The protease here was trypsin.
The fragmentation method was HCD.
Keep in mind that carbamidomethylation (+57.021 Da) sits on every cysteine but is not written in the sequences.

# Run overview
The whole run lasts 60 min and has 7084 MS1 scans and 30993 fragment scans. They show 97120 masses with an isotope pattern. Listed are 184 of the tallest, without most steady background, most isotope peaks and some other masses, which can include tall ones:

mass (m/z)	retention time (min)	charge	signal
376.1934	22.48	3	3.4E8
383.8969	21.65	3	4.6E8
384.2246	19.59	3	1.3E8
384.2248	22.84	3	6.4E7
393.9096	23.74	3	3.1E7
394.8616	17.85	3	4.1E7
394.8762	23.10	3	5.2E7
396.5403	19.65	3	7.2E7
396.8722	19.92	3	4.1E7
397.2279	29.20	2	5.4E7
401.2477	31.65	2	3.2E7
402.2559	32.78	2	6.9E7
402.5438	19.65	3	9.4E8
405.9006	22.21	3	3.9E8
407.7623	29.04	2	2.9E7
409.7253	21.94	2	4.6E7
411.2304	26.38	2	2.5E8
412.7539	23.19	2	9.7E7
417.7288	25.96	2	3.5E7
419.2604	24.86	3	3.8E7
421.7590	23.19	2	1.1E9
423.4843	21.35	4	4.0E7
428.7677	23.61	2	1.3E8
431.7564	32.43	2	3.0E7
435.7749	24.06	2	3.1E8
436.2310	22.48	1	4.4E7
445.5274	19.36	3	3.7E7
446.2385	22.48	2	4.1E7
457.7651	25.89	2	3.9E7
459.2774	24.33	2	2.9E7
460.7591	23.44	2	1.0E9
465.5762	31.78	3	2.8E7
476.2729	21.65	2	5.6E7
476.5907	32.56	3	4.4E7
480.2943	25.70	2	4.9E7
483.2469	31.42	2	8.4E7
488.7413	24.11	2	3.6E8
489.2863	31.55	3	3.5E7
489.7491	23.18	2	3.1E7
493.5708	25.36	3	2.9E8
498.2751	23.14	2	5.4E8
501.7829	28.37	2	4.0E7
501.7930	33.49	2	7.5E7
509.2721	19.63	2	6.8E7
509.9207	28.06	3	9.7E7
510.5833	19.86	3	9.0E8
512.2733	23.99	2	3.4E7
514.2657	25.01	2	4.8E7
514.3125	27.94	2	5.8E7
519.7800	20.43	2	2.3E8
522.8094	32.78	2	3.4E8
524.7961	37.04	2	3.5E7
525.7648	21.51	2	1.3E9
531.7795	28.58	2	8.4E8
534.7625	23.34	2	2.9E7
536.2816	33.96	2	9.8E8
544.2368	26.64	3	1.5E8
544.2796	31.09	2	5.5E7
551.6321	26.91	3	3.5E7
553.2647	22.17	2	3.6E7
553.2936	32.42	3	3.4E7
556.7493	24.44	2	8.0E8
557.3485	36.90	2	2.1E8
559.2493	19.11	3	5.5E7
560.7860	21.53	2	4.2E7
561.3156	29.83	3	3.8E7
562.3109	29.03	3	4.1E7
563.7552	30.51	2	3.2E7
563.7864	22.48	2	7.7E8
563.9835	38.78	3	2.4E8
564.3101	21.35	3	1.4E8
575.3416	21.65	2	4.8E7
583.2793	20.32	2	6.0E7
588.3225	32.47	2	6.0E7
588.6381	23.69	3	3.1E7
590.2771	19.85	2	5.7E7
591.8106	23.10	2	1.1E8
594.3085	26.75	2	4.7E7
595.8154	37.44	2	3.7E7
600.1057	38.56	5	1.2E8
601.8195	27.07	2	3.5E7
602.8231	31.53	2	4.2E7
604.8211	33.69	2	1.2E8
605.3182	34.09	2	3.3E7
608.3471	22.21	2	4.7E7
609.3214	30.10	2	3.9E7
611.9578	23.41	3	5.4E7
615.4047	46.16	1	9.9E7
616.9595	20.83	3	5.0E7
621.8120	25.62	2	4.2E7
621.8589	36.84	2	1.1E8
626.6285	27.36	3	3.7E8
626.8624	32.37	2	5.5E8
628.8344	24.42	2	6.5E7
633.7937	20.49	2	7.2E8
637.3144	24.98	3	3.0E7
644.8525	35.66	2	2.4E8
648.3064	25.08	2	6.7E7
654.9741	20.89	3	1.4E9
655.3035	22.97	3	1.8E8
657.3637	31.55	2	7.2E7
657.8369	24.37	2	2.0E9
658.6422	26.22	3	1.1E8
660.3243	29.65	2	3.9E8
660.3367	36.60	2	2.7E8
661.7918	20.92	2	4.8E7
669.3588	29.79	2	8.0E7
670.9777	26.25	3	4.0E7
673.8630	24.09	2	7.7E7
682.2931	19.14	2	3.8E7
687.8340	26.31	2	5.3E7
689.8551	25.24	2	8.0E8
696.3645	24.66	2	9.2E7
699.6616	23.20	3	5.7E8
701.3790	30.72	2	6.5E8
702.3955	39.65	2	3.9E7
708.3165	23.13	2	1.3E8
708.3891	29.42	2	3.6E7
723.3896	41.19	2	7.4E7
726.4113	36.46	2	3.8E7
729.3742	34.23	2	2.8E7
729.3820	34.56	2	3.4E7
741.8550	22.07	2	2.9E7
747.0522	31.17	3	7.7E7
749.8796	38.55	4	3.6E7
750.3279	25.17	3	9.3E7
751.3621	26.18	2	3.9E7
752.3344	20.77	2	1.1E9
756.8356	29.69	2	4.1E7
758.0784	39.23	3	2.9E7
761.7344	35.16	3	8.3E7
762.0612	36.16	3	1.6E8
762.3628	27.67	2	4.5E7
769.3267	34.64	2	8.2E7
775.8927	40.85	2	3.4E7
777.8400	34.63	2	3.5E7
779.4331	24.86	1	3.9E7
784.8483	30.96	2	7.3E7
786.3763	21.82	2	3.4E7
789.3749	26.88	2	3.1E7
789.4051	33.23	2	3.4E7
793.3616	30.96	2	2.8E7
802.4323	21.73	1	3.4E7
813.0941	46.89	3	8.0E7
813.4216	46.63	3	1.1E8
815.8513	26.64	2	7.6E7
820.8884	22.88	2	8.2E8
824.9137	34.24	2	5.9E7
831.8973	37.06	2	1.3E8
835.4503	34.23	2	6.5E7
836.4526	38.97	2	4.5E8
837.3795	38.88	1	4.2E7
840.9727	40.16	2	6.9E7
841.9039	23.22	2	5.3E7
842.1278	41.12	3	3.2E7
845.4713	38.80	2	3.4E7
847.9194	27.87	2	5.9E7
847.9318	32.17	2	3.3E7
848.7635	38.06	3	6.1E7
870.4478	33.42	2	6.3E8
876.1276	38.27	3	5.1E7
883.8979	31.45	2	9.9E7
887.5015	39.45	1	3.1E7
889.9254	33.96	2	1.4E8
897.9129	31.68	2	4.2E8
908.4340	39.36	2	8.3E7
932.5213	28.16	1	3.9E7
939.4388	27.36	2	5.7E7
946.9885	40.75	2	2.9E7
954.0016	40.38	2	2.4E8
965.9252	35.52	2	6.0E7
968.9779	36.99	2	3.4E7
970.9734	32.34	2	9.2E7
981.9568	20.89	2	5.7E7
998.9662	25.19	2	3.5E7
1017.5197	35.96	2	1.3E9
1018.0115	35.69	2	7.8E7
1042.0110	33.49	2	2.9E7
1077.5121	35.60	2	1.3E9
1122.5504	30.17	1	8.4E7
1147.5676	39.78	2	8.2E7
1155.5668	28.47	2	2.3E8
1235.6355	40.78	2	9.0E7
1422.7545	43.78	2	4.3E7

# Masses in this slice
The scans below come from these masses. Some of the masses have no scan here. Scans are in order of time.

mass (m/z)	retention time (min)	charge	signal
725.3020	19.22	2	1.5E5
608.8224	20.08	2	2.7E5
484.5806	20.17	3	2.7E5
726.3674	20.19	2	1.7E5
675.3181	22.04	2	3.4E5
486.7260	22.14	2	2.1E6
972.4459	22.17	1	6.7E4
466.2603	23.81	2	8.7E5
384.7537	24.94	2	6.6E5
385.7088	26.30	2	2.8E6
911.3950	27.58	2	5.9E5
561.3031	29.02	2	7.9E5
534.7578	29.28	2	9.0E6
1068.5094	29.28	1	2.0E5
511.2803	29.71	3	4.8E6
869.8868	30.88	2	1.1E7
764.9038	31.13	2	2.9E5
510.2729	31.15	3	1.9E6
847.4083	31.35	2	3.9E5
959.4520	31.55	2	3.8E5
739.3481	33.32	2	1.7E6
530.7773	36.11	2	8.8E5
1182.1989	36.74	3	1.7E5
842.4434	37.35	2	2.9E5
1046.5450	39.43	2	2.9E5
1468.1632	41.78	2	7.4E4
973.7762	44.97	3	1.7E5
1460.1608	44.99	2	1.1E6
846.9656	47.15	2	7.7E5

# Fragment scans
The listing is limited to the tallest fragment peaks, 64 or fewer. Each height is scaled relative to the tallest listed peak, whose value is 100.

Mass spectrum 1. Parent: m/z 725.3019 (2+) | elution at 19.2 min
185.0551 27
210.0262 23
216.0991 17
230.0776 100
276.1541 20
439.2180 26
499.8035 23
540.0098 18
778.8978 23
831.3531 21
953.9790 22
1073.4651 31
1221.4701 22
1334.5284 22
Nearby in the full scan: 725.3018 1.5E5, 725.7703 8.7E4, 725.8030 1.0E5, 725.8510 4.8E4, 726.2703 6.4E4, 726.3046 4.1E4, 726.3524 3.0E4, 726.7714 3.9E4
Fragment ions: {"y2 +EK": 276.1541, "y3 +Y": 439.2180, "y6 +NYD": 831.3531, "y8 +NQ": 1073.4651, "b2 +DN": 230.0776}
Leading candidate: DNFNQNYDYEK 99%

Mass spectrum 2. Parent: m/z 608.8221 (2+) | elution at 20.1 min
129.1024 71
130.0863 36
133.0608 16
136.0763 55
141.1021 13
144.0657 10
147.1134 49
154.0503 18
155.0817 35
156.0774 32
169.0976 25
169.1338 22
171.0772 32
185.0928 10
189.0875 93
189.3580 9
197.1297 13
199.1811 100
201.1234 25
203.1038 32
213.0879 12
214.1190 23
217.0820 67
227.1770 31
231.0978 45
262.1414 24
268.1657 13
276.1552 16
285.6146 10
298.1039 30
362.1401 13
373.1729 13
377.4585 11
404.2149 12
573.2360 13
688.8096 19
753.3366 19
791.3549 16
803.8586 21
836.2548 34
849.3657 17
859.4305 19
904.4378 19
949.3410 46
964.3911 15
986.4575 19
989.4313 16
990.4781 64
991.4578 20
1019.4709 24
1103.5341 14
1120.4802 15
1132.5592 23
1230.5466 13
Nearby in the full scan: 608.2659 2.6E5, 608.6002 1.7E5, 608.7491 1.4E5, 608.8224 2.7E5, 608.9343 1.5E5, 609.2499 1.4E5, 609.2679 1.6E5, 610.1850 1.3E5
Fragment ions: {"y1 +K": 147.1134, "y2 +E": 276.1552, "y3 +Q": 404.2149, "y7": 859.4305, "y8 +M": 990.4781, "b2 +II": 227.1770, "y1-H2O": 129.1024, "y1-NH3": 130.0863, "a2": 199.1811}
Leading candidate: IIMNNNIQEK 99%
Probably co-isolated: SETEEDLDLERDEDK/3 at m/z 608.27, with b2 217.0820, y2 262.1414, y6 791.3549, y7 904.4378, y8 1019.4709, y9 1132.5592

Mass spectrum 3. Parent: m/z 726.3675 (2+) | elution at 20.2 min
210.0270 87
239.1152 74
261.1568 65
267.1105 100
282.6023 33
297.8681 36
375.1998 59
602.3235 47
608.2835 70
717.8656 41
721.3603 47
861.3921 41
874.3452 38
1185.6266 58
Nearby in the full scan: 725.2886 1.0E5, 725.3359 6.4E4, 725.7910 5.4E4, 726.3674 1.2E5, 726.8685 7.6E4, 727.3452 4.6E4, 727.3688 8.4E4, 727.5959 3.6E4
Fragment ions: {"y2 +NK": 261.1568, "y3 +N": 375.1998, "y5 +NI": 602.3235, "y10": 1185.6266, "b2 +HE": 267.1105, "b5 +NIN": 608.2835, "b6 +I": 721.3603, "a2": 239.1152, "precursor-NH3²⁺": 717.8656}
Leading candidate: HENINIENINNK 99%

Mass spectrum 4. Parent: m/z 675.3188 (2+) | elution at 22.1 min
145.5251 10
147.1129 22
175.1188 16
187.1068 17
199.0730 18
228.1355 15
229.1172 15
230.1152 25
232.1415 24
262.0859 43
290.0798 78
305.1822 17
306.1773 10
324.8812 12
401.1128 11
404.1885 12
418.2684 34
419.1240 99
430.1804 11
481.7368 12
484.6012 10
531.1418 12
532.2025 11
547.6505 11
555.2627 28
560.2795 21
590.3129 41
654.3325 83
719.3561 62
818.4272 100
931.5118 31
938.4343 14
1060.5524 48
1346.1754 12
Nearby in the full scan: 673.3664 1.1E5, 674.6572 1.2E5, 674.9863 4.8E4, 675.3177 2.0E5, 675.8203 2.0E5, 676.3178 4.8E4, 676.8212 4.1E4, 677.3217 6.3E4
Fragment ions: {"y1 +K": 147.1129, "y3 +GT": 305.1822, "y4 +I": 418.2684, "y6 +GD": 590.3129, "y7 +E": 719.3561, "y8 +V": 818.4272, "y9 +I": 931.5118, "y10 +E": 1060.5524, "b2 +CE": 290.0798, "b3 +E": 419.1240, "b4 +I": 532.2025, "b3-H2O": 401.1128, "a2": 262.0859, "internal VE": 229.1172}
Leading candidate: CEEIVEGDIGTK 99%

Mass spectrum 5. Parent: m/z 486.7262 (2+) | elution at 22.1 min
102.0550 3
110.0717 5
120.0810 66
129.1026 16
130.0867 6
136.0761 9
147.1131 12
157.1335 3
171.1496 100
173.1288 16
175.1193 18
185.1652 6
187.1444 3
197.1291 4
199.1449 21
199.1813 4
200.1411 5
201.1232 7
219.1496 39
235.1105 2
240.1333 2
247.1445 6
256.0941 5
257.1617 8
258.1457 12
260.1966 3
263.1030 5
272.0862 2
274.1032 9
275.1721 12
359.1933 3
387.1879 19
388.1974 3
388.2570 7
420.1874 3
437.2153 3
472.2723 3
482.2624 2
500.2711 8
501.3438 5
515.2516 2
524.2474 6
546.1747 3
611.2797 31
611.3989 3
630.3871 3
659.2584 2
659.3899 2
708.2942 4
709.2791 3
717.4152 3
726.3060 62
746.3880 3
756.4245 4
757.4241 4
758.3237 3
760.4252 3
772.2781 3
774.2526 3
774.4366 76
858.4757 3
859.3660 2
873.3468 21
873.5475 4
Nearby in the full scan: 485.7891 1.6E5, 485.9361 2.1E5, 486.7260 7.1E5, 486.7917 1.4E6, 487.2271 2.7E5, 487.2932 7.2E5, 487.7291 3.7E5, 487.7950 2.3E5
Fragment ions: {"y1 +R": 175.1193, "y3 +FD": 437.2153, "y4 +S": 524.2474, "y5 +S": 611.2797, "y6 +D": 726.3060, "b2 +VF": 247.1445, "y3-NH3": 420.1874, "y6-H2O": 708.2942, "y6-NH3": 709.2791, "a2": 219.1496, "immonium F": 120.0810}
Leading candidate: VFDSSFDR 99%
Probably co-isolated: VVGSELIQK/2 at m/z 486.79, with y1 147.1131, b2 199.1449, y2 275.1721, y3 388.2570, y4 501.3438, y5 630.3871, y6 717.4152, y7 774.4366

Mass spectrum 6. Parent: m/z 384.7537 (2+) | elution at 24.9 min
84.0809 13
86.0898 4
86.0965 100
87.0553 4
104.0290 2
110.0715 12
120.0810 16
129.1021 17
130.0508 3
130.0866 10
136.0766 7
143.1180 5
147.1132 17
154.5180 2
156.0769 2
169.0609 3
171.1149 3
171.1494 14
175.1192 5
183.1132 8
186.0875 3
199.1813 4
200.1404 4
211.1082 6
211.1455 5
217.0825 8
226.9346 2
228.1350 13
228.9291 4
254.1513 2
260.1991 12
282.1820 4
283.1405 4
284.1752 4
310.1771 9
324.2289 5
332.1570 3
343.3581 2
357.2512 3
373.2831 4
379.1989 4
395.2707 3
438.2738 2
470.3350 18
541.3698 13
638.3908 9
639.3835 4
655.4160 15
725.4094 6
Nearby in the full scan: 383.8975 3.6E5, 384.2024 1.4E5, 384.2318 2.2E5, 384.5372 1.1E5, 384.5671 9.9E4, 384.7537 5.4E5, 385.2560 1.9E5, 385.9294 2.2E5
Fragment ions: {"y1 +K": 147.1132, "y2 +L": 260.1991, "y3 +I": 373.2831, "y4 +P": 470.3350, "y5 +A": 541.3698, "y6 +N": 655.4160, "b2 +LN": 228.1350, "y1-H2O": 129.1021, "y1-NH3": 130.0866, "y6-NH3": 638.3908, "b2-NH3": 211.1082, "b4-NH3": 379.1989, "a2": 200.1404, "internal NA": 186.0875, "internal PI": 211.1455, "internal API": 282.1820, "internal NAP": 283.1405, "internal PIL": 324.2289, "immonium K-NH3": 84.0809, "immonium L/I": 86.0965, "immonium N": 87.0553}
Leading candidate: LNAPILK 99%

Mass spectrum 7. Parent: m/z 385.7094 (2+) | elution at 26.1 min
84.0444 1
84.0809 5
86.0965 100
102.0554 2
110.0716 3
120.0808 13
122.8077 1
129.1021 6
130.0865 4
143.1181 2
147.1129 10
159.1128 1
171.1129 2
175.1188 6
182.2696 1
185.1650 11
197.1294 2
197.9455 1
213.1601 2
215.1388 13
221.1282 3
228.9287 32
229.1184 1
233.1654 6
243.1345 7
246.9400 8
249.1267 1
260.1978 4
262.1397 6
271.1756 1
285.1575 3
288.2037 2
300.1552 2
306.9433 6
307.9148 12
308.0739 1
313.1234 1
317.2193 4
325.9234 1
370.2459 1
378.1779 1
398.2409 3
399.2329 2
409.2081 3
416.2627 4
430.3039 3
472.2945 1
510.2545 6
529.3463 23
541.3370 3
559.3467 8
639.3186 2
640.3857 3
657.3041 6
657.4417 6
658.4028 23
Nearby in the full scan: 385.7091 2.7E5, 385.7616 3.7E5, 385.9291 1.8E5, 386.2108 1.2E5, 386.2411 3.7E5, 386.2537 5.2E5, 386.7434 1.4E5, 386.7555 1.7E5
Fragment ions: -
Leading candidate: unknown

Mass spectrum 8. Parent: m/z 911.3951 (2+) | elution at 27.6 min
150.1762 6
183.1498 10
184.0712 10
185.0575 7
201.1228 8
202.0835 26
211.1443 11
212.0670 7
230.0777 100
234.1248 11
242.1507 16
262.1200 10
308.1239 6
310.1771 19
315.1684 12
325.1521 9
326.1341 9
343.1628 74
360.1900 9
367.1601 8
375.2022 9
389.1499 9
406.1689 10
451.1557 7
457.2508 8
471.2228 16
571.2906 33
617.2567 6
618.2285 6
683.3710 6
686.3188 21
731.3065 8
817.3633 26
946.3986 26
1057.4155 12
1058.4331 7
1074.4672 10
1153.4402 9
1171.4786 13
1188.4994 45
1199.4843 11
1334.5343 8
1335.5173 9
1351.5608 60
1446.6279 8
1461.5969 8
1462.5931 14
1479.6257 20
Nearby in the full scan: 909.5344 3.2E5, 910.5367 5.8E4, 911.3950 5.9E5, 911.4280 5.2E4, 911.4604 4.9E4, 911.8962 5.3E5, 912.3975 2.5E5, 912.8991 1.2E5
Fragment ions: {"y2 +YK": 310.1771, "y3 +F": 457.2508, "y4 +N": 571.2906, "y5 +D": 686.3188, "y6 +M": 817.3633, "y7 +E": 946.3986, "y8 +Q": 1074.4672, "y9 +N": 1188.4994, "y10 +Y": 1351.5608, "y11 +Q": 1479.6257, "b2 +ND": 230.0777, "b3 +L": 343.1628, "b4 +Q": 471.2228, "y9-NH3": 1171.4786, "y10-NH3": 1334.5343, "y11-H2O": 1461.5969, "y11-NH3": 1462.5931, "b2-H2O": 212.0670, "b3-H2O": 325.1521, "b3-NH3": 326.1341, "b5-NH3": 617.2567, "b6-NH3": 731.3065, "a2": 202.0835, "a3": 315.1684, "internal NF-CO": 234.1248, "internal LQ": 242.1507, "internal NF": 262.1200, "internal QEM": 389.1499}
Leading candidate: NDLQYNQEMDNFYK 99%

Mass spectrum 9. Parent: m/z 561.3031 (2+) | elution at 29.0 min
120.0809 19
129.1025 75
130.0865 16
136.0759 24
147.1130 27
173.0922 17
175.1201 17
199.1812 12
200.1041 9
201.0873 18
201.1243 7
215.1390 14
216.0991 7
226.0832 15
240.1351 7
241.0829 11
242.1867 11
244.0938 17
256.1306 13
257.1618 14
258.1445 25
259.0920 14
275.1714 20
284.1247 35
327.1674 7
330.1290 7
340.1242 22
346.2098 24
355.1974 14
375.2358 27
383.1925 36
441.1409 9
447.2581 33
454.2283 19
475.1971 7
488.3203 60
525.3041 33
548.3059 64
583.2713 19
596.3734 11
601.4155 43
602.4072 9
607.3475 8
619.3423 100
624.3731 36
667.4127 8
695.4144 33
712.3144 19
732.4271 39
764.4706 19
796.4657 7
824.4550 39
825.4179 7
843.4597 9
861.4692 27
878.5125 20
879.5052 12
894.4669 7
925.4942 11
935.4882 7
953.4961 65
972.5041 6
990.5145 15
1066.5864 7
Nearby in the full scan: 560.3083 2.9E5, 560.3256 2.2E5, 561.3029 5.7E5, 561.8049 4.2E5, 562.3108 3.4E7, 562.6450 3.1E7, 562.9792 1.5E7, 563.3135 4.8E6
Fragment ions: {"y1 +R": 175.1201, "y3 +SL": 375.2358, "y4 +I": 488.3203, "y6 +YI": 764.4706, "y7 +N": 878.5125, "b2 +EN": 244.0938, "b2-H2O": 226.0832, "b3-H2O": 340.1242, "a2": 216.0991, "immonium Y": 136.0759}
Leading candidate: ENNYIISLR 98%

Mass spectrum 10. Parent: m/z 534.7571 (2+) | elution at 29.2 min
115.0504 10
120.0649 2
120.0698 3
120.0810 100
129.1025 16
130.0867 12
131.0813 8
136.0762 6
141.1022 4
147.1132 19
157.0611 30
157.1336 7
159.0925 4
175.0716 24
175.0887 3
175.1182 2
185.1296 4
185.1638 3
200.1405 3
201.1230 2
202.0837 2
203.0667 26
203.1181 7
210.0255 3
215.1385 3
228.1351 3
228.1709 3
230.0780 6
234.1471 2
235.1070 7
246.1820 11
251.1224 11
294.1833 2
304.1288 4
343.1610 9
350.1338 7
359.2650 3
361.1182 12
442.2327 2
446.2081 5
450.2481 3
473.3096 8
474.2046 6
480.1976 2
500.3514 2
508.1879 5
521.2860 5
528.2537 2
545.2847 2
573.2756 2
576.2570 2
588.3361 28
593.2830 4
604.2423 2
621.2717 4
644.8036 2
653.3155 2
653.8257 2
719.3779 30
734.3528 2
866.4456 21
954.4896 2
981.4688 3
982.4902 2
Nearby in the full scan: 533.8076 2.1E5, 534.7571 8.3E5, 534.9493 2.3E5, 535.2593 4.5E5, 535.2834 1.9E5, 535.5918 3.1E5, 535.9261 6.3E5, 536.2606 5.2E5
Fragment ions: {"y1 +K": 147.1132, "y2 +V": 246.1820, "y3 +I": 359.2650, "y4 +N": 473.3096, "y5 +D": 588.3361, "y6 +M": 719.3779, "y7 +F": 866.4456, "y8 +D": 981.4688, "b2 +SD": 203.0667, "b3 +F": 350.1338, "y1-H2O": 129.1025, "y1-NH3": 130.0867, "y2-H2O": 228.1709, "a2": 175.0716, "internal NI-CO": 200.1405, "internal DN-CO": 202.0837, "internal NI": 228.1351, "internal DN": 230.0780, "internal DNI": 343.1610, "internal MDN": 361.1182, "internal DNIV": 442.2327, "internal MDNI": 474.2046, "internal FMDN": 508.1879, "immonium F": 120.0810}
Leading candidate: SDFMDNIVK 99%

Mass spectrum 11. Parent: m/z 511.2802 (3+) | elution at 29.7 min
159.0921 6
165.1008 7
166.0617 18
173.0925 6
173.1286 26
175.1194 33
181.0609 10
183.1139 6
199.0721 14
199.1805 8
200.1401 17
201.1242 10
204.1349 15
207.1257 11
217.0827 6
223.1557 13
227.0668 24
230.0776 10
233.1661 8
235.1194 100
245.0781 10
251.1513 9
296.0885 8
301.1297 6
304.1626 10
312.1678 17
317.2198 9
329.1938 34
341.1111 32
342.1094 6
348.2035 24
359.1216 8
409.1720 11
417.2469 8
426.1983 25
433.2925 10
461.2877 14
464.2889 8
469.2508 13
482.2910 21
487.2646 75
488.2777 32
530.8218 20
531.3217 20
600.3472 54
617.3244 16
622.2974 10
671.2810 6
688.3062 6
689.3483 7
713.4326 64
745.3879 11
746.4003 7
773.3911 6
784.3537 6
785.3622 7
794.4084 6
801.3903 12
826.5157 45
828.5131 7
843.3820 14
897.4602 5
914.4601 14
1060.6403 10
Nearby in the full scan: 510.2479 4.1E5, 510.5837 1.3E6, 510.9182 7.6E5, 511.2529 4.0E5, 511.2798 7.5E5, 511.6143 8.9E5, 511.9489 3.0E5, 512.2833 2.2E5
Fragment ions: {"y1 +R": 175.1194, "y3 +PG": 329.1938, "y3²⁺": 165.1008, "y5 +GT": 487.2646, "y6 +I": 600.3472, "y7 +I": 713.4326, "y8 +I": 826.5157, "y9²⁺ +H": 482.2910, "y10 +P": 1060.6403, "y10²⁺": 530.8218, "b2 +ED": 245.0781, "b3 +N": 359.1216, "y3-NH3": 312.1678, "y5-H2O": 469.2508, "b2-H2O": 227.0668, "b3-H2O": 341.1111, "b6-H2O": 688.3062, "b7-H2O": 801.3903, "a2": 217.0827, "internal PH-CO": 207.1257, "internal HI-CO": 223.1557, "internal DN": 230.0776, "internal PH": 235.1194, "internal HI": 251.1513, "internal IPH": 348.2035, "internal IPHI": 461.2877, "y10²⁺ M+1": 531.3217}
Leading candidate: EDNIPHIIIGTPGR 99%

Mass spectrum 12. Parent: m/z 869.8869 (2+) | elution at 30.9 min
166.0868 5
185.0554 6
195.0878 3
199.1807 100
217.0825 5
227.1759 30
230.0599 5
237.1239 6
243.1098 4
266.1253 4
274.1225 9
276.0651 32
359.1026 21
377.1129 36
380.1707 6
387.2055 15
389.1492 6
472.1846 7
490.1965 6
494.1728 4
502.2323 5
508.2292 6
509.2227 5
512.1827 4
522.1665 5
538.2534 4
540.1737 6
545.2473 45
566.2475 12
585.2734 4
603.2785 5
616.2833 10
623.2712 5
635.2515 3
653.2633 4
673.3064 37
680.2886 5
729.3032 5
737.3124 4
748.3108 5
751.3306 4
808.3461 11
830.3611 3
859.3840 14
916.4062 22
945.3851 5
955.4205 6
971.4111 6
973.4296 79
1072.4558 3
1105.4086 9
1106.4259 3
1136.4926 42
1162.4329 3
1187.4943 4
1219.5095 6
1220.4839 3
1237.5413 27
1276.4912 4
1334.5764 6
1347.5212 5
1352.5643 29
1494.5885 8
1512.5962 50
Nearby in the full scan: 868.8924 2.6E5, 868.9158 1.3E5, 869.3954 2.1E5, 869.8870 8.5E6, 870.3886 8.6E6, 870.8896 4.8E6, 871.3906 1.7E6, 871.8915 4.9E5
Fragment ions: {"y1 +F": 166.0868, "y2 +A": 237.1239, "y6": 545.2473, "y7 +A": 616.2833, "y8 +G": 673.3064, "y9 +W": 859.3840, "y10 +G": 916.4062, "y11 +G": 973.4296, "y12 +Y": 1136.4926, "y13 +T": 1237.5413, "y14 +D": 1352.5643, "y15 +C": 1512.5962, "b2 +II": 227.1759, "b3 +C": 387.2055, "b4 +D": 502.2323, "b5 +T": 603.2785, "y15-H2O": 1494.5885, "b5-H2O": 585.2734, "a2": 199.1807, "internal HG": 195.0878, "internal DT": 217.0825, "internal GGGA": 243.1098, "internal GAH": 266.1253, "internal IC": 274.1225, "internal CD": 276.0651, "internal CDT-H2O": 359.1026, "internal CDT": 377.1129, "internal ICD": 389.1492, "internal ICDT": 490.1965, "internal CDTY": 540.1737}
Leading candidate: IICDTYGGWGAHGGGAF 99%

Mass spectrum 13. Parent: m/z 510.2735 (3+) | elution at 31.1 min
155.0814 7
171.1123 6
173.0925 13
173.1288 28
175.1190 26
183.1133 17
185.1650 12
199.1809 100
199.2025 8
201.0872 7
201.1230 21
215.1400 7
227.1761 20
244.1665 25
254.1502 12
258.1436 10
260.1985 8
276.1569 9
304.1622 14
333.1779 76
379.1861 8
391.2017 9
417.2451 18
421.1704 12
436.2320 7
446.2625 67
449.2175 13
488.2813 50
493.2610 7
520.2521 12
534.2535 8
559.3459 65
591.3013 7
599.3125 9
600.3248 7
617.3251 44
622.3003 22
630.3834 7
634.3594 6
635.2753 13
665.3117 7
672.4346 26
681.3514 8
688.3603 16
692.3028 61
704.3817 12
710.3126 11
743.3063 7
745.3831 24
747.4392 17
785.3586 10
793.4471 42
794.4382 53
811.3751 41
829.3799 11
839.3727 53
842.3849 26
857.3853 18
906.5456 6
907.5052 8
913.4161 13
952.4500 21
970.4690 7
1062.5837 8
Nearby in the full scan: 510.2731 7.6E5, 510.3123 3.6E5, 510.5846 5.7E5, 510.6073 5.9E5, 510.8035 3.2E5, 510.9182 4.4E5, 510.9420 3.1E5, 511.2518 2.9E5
Fragment ions: {"y2 +EK": 276.1569, "y3 +G": 333.1779, "y4 +I": 446.2625, "y5 +L": 559.3459, "y6 +L": 672.4346, "y10": 1062.5837, "y11²⁺ +H": 600.3248, "b7": 710.3126, "b8 +F": 857.3853, "b9 +L": 970.4690, "y2-H2O": 258.1436, "b4-H2O": 449.2175, "b5-H2O": 520.2521, "b6-H2O": 635.2753, "b7-H2O": 692.3028, "b8-H2O": 839.3727, "b9-H2O": 952.4500, "a2": 201.1230}
Leading candidate: EVTHADGFLLIGEK 99%

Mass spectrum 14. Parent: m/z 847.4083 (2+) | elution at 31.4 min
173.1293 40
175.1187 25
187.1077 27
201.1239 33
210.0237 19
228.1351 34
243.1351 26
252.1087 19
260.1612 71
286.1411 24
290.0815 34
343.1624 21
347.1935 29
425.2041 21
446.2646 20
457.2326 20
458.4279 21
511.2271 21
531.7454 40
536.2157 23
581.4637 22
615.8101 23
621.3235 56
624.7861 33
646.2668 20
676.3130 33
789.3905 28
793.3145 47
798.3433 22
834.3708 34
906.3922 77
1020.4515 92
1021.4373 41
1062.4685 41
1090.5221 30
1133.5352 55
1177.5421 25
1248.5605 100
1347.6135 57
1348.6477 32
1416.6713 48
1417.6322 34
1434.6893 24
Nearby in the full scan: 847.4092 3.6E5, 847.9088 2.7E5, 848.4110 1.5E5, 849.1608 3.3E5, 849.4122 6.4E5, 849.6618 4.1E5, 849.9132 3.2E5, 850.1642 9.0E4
Fragment ions: {"y2 +LQ": 260.1612, "y3 +S": 347.1935, "y4 +V": 446.2646, "b5": 536.2157, "b7 +QE": 793.3145, "b8 +L": 906.3922, "b9 +N": 1020.4515, "b10 +L": 1133.5352, "b11 +D": 1248.5605, "b11²⁺": 624.7861, "b12 +V": 1347.6135, "b13 +S": 1434.6893, "y2-NH3": 243.1351, "b6-H2O": 646.2668, "b13-H2O": 1416.6713, "b13-NH3": 1417.6322, "internal SL-CO": 173.1293, "internal VS": 187.1077, "internal SL": 201.1239, "internal LN": 228.1351, "internal NLD": 343.1624}
Leading candidate: DAPDHQELNLDVSLQ 99%

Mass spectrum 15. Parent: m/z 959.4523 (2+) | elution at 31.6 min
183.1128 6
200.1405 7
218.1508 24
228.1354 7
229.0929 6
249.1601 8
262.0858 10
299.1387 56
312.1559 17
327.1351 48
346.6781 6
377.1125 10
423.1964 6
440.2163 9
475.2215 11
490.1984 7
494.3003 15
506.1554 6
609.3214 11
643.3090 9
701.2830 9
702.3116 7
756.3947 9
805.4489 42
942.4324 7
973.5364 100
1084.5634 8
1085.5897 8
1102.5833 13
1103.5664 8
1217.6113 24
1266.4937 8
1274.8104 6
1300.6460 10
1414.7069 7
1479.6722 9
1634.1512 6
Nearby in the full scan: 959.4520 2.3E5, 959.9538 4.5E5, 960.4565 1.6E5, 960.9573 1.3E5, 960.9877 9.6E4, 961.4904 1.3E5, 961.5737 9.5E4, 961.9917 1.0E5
Fragment ions: {"y2 +AK": 218.1508, "y4 +YI": 494.3003, "y5 +D": 609.3214, "y7 +PV": 805.4489, "y9 +PA": 973.5364, "y10 +E": 1102.5833, "y11 +D": 1217.6113, "b2 +YY": 327.1351, "b3 +L": 440.2163, "y2-H2O": 200.1405, "y10-H2O": 1084.5634, "y12-CH4SO": 1300.6460, "a2": 299.1387, "internal LN": 228.1354, "internal NM[Oxidation]": 262.0858, "internal PVD": 312.1559, "internal NM[Oxidation]D": 377.1125, "internal PVDY": 475.2215, "internal LNM[Oxidation]D": 490.1984, "internal NM[Oxidation]DE": 506.1554, "internal PAPVDY": 643.3090}
Leading candidate: YYLNM[Oxidation]DEPAPVDYIAK 99%

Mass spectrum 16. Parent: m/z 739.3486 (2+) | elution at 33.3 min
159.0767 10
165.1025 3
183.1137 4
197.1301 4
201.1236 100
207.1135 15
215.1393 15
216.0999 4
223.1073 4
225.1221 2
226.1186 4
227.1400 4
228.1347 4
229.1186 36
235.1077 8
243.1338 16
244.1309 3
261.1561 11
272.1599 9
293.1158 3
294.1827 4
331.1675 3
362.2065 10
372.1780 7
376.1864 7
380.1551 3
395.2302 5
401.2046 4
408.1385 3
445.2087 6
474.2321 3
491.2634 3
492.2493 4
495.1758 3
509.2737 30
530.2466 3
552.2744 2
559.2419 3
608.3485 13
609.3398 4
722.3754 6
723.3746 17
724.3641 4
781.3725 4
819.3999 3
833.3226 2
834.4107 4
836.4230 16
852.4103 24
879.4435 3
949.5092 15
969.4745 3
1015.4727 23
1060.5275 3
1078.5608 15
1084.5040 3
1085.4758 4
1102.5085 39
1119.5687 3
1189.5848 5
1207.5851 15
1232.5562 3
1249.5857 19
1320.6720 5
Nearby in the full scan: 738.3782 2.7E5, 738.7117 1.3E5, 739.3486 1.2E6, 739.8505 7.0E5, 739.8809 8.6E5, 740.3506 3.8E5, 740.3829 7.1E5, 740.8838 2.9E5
Fragment ions: {"y2 +FK": 294.1827, "y3 +T": 395.2302, "y4 +N": 509.2737, "y5 +V": 608.3485, "y6 +D": 723.3746, "y7 +E": 852.4103, "y8 +Y": 1015.4727, "y9 +S": 1102.5085, "y10 +F": 1249.5857, "b2 +DI": 229.1186, "b3 +F": 376.1864, "y4-H2O": 491.2634, "y4-NH3": 492.2493, "y7-H2O": 834.4107, "y9-H2O": 1084.5040, "y9-NH3": 1085.4758, "y10-NH3": 1232.5562, "b4-H2O": 445.2087, "a2": 201.1236, "internal FS-CO": 207.1135, "internal NT": 216.0999, "internal FS": 235.1077, "internal YE": 293.1158, "internal YED": 408.1385, "internal SYED": 495.1758}
Leading candidate: DIFSYEDVNTFK 99%
Probably co-isolated: SALEELNNVFTNK/2 at m/z 739.88, with b2 159.0767, y2 261.1561, b3 272.1599, y3 362.2065, b4 401.2046, b5 530.2466, y7 836.4230, y8 949.5092, y9 1078.5608

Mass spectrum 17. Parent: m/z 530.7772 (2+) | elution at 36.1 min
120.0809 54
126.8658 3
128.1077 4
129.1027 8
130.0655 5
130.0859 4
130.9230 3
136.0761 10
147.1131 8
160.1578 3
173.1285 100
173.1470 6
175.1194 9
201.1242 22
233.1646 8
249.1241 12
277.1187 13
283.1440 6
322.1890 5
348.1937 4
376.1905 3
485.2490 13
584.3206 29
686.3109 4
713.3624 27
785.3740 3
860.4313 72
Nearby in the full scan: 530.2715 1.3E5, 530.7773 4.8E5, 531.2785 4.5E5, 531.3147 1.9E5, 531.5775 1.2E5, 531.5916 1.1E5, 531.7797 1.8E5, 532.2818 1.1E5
Fragment ions: {"y1 +R": 175.1194, "y2 +F": 322.1890, "y3 +Y": 485.2490, "y4 +V": 584.3206, "y5 +E": 713.3624, "y6 +F": 860.4313, "b2 +SI": 201.1242, "b3 +F": 348.1937, "a2": 173.1285, "internal FE-CO": 249.1241, "internal FE": 277.1187, "internal FEV": 376.1905, "immonium F": 120.0809, "immonium Y": 136.0761}
Leading candidate: SIFEVYFR 99%

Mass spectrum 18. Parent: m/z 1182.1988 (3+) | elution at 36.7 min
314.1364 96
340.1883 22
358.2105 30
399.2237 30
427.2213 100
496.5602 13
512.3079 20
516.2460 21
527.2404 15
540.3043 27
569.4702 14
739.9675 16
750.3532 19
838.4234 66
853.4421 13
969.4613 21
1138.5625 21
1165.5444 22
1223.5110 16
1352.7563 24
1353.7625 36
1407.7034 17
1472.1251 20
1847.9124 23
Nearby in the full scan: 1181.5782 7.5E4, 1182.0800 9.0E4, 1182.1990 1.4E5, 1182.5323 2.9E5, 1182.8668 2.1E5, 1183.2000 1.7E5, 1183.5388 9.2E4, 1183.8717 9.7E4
Fragment ions: {"y4": 527.2404, "y7 +PLT": 838.4234, "y8 +M": 969.4613, "b3 +SPE": 314.1364, "b4 +L": 427.2213, "b5 +I": 540.3043, "b12": 1138.5625, "a4": 399.2237, "a5": 512.3079, "internal PEL": 340.1883}
Leading candidate: SPELIGAGDQGIM[Oxidation]FGYATDETENYMPLTHHYA 55%

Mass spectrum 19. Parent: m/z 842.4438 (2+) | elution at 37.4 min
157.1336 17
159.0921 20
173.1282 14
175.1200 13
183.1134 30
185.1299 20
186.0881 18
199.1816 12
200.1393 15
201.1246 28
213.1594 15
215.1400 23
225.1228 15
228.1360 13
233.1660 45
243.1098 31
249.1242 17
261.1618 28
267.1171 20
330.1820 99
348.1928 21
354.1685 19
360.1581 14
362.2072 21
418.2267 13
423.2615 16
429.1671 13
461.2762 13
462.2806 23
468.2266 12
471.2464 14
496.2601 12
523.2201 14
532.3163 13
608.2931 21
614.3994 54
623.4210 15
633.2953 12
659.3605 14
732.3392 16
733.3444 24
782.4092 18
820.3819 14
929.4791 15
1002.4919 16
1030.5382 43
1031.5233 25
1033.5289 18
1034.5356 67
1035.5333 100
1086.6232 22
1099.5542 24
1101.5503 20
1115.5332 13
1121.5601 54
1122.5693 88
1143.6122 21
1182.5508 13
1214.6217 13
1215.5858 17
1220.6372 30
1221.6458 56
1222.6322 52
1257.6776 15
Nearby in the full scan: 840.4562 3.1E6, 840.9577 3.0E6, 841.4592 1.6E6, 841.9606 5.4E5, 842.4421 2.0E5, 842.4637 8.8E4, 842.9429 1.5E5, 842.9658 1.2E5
Fragment ions: {"y3 +YIK": 423.2615, "y6 +DMI": 782.4092, "y7 +F": 929.4791, "y8 +T": 1030.5382, "y9 +I": 1143.6122, "y10 +N": 1257.6776, "b2 +IA": 185.1299, "a2": 157.1336}
Leading candidate: IANQNITFDMIYIK 90%

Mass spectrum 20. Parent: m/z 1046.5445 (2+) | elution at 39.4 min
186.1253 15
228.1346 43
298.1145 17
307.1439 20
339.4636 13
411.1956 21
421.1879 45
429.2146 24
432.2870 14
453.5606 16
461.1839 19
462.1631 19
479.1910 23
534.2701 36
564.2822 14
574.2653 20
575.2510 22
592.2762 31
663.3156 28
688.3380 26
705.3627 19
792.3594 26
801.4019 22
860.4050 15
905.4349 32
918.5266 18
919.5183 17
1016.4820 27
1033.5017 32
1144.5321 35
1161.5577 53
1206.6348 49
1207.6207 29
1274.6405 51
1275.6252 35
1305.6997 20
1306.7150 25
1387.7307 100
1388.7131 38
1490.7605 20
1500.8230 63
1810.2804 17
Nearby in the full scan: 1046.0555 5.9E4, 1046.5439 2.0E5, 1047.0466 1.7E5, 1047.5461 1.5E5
Fragment ions: {"y2 +CK": 307.1439, "y3 +N": 421.1879, "y4 +L": 534.2701, "y5 +E": 663.3156, "y6 +E": 792.3594, "y7 +I": 905.4349, "y8 +Q": 1033.5017, "y9 +Q": 1161.5577, "y10 +L": 1274.6405, "y11 +L": 1387.7307, "y12 +I": 1500.8230, "b2 +IN": 228.1346, "b4 +NS": 429.2146, "b5 +Y": 592.2762, "b6 +I": 705.3627, "y8-NH3": 1016.4820, "y9-NH3": 1144.5321, "b4-H2O": 411.1956, "b5-H2O": 574.2653, "b5-NH3": 575.2510, "b6-NH3": 688.3380, "a5": 564.2822, "internal NNSY": 479.1910}
Leading candidate: INNSYILLQQIEELNCK 99%

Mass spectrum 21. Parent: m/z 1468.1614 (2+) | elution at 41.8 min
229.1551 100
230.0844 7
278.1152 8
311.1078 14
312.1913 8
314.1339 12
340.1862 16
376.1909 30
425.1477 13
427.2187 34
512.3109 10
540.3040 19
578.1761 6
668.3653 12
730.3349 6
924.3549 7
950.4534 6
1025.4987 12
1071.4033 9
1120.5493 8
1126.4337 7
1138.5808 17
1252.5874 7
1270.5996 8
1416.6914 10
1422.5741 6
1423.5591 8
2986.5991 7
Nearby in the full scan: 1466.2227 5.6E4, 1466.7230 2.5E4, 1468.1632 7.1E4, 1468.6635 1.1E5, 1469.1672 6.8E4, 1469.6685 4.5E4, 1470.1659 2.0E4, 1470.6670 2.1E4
Fragment ions: {"y2 +PL": 229.1551, "y3 +M[Oxidation]": 376.1909, "b3 +SPE": 314.1339, "b4 +L": 427.2187, "b5 +I": 540.3040, "b7 +GA": 668.3653, "b11": 1025.4987, "b12 +I": 1138.5808, "b14 +MF": 1416.6914, "y3-CH4SO": 312.1913, "b10-H2O": 950.4534, "b12-H2O": 1120.5493, "b13-NH3": 1252.5874, "a5": 512.3109, "internal NY": 278.1152, "internal YM[Oxidation]": 311.1078, "internal PEL": 340.1862, "internal NYM[Oxidation]": 425.1477}
Leading candidate: SPELIGAGDQGIMFGYATDETENYM[Oxidation]PL 90%

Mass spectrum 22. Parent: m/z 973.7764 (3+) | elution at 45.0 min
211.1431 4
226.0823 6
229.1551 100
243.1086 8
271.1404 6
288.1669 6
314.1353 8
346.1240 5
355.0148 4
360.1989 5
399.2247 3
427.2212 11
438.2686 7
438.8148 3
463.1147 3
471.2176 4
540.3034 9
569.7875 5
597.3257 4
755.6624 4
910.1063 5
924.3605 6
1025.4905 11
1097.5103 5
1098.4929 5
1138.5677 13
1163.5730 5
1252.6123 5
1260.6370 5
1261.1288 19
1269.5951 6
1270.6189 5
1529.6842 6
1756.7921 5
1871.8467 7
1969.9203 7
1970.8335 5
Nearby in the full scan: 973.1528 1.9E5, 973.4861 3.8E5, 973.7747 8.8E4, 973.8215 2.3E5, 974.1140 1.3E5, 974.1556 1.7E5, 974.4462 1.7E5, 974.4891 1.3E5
Compared with scan 21, this peptide measures about 16.00 Da lighter. The peaks in common include that scan's b3, b4, b5, b11, b12 and y2. Moved by the same mass: scan 21's y3 to 360.1989.
Fragment ions: {"y2 +PL": 229.1551, "y3 +M": 360.1989, "b3 +SPE": 314.1353, "b4 +L": 427.2212, "b5 +I": 540.3034, "b6 +G": 597.3257, "b11": 1025.4905, "b12 +I": 1138.5677, "y2-H2O": 211.1431, "a4": 399.2247, "internal TDE": 346.1240}
Leading candidate: SPELIGAGDQGIMFGYATDETENYMPL 90%

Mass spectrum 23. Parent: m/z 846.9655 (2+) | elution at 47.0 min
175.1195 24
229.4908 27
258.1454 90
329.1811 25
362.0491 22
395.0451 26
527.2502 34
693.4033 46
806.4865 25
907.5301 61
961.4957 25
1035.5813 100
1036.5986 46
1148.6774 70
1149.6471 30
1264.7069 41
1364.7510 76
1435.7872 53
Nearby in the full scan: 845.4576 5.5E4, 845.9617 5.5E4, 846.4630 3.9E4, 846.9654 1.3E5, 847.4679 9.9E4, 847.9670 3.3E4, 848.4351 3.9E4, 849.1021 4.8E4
Fragment ions: {"y1 +R": 175.1195, "y5": 693.4033, "y6 +L": 806.4865, "y7 +T": 907.5301, "y8 +Q": 1035.5813, "y9 +I": 1148.6774, "y11 +TD": 1364.7510, "y12 +A": 1435.7872, "b3 +SGL": 258.1454, "b4 +A": 329.1811, "b6-H2O": 527.2502}
Leading candidate: SGLATDIQTLYEILR 99%

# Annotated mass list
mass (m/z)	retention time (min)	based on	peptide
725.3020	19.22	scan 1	DNFNQNYDYEK
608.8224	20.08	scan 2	IIMNNNIQEK
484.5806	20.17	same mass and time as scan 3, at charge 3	HENINIENINNK
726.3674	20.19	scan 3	HENINIENINNK
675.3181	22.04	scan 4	CEEIVEGDIGTK
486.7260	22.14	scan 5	VFDSSFDR
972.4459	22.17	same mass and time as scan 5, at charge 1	VFDSSFDR
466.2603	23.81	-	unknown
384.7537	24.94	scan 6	LNAPILK
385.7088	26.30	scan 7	unknown
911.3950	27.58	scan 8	NDLQYNQEMDNFYK
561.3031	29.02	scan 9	ENNYIISLR
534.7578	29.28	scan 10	SDFMDNIVK
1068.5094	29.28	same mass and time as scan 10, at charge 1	SDFMDNIVK
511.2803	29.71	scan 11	EDNIPHIIIGTPGR
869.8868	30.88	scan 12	IICDTYGGWGAHGGGAF
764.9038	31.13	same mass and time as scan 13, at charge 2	EVTHADGFLLIGEK
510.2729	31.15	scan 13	EVTHADGFLLIGEK
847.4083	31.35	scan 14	DAPDHQELNLDVSLQ
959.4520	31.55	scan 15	YYLNM[Oxidation]DEPAPVDYIAK
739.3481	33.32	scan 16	DIFSYEDVNTFK
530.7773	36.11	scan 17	SIFEVYFR
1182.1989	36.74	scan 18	SPELIGAGDQGIM[Oxidation]FGYATDETENYMPLTHHYA (uncertain)
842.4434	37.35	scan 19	IANQNITFDMIYIK
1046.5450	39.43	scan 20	INNSYILLQQIEELNCK
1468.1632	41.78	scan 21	SPELIGAGDQGIMFGYATDETENYM[Oxidation]PL
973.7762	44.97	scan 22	SPELIGAGDQGIMFGYATDETENYMPL
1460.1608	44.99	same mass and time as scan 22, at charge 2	SPELIGAGDQGIMFGYATDETENYMPL
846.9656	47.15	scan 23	SGLATDIQTLYEILR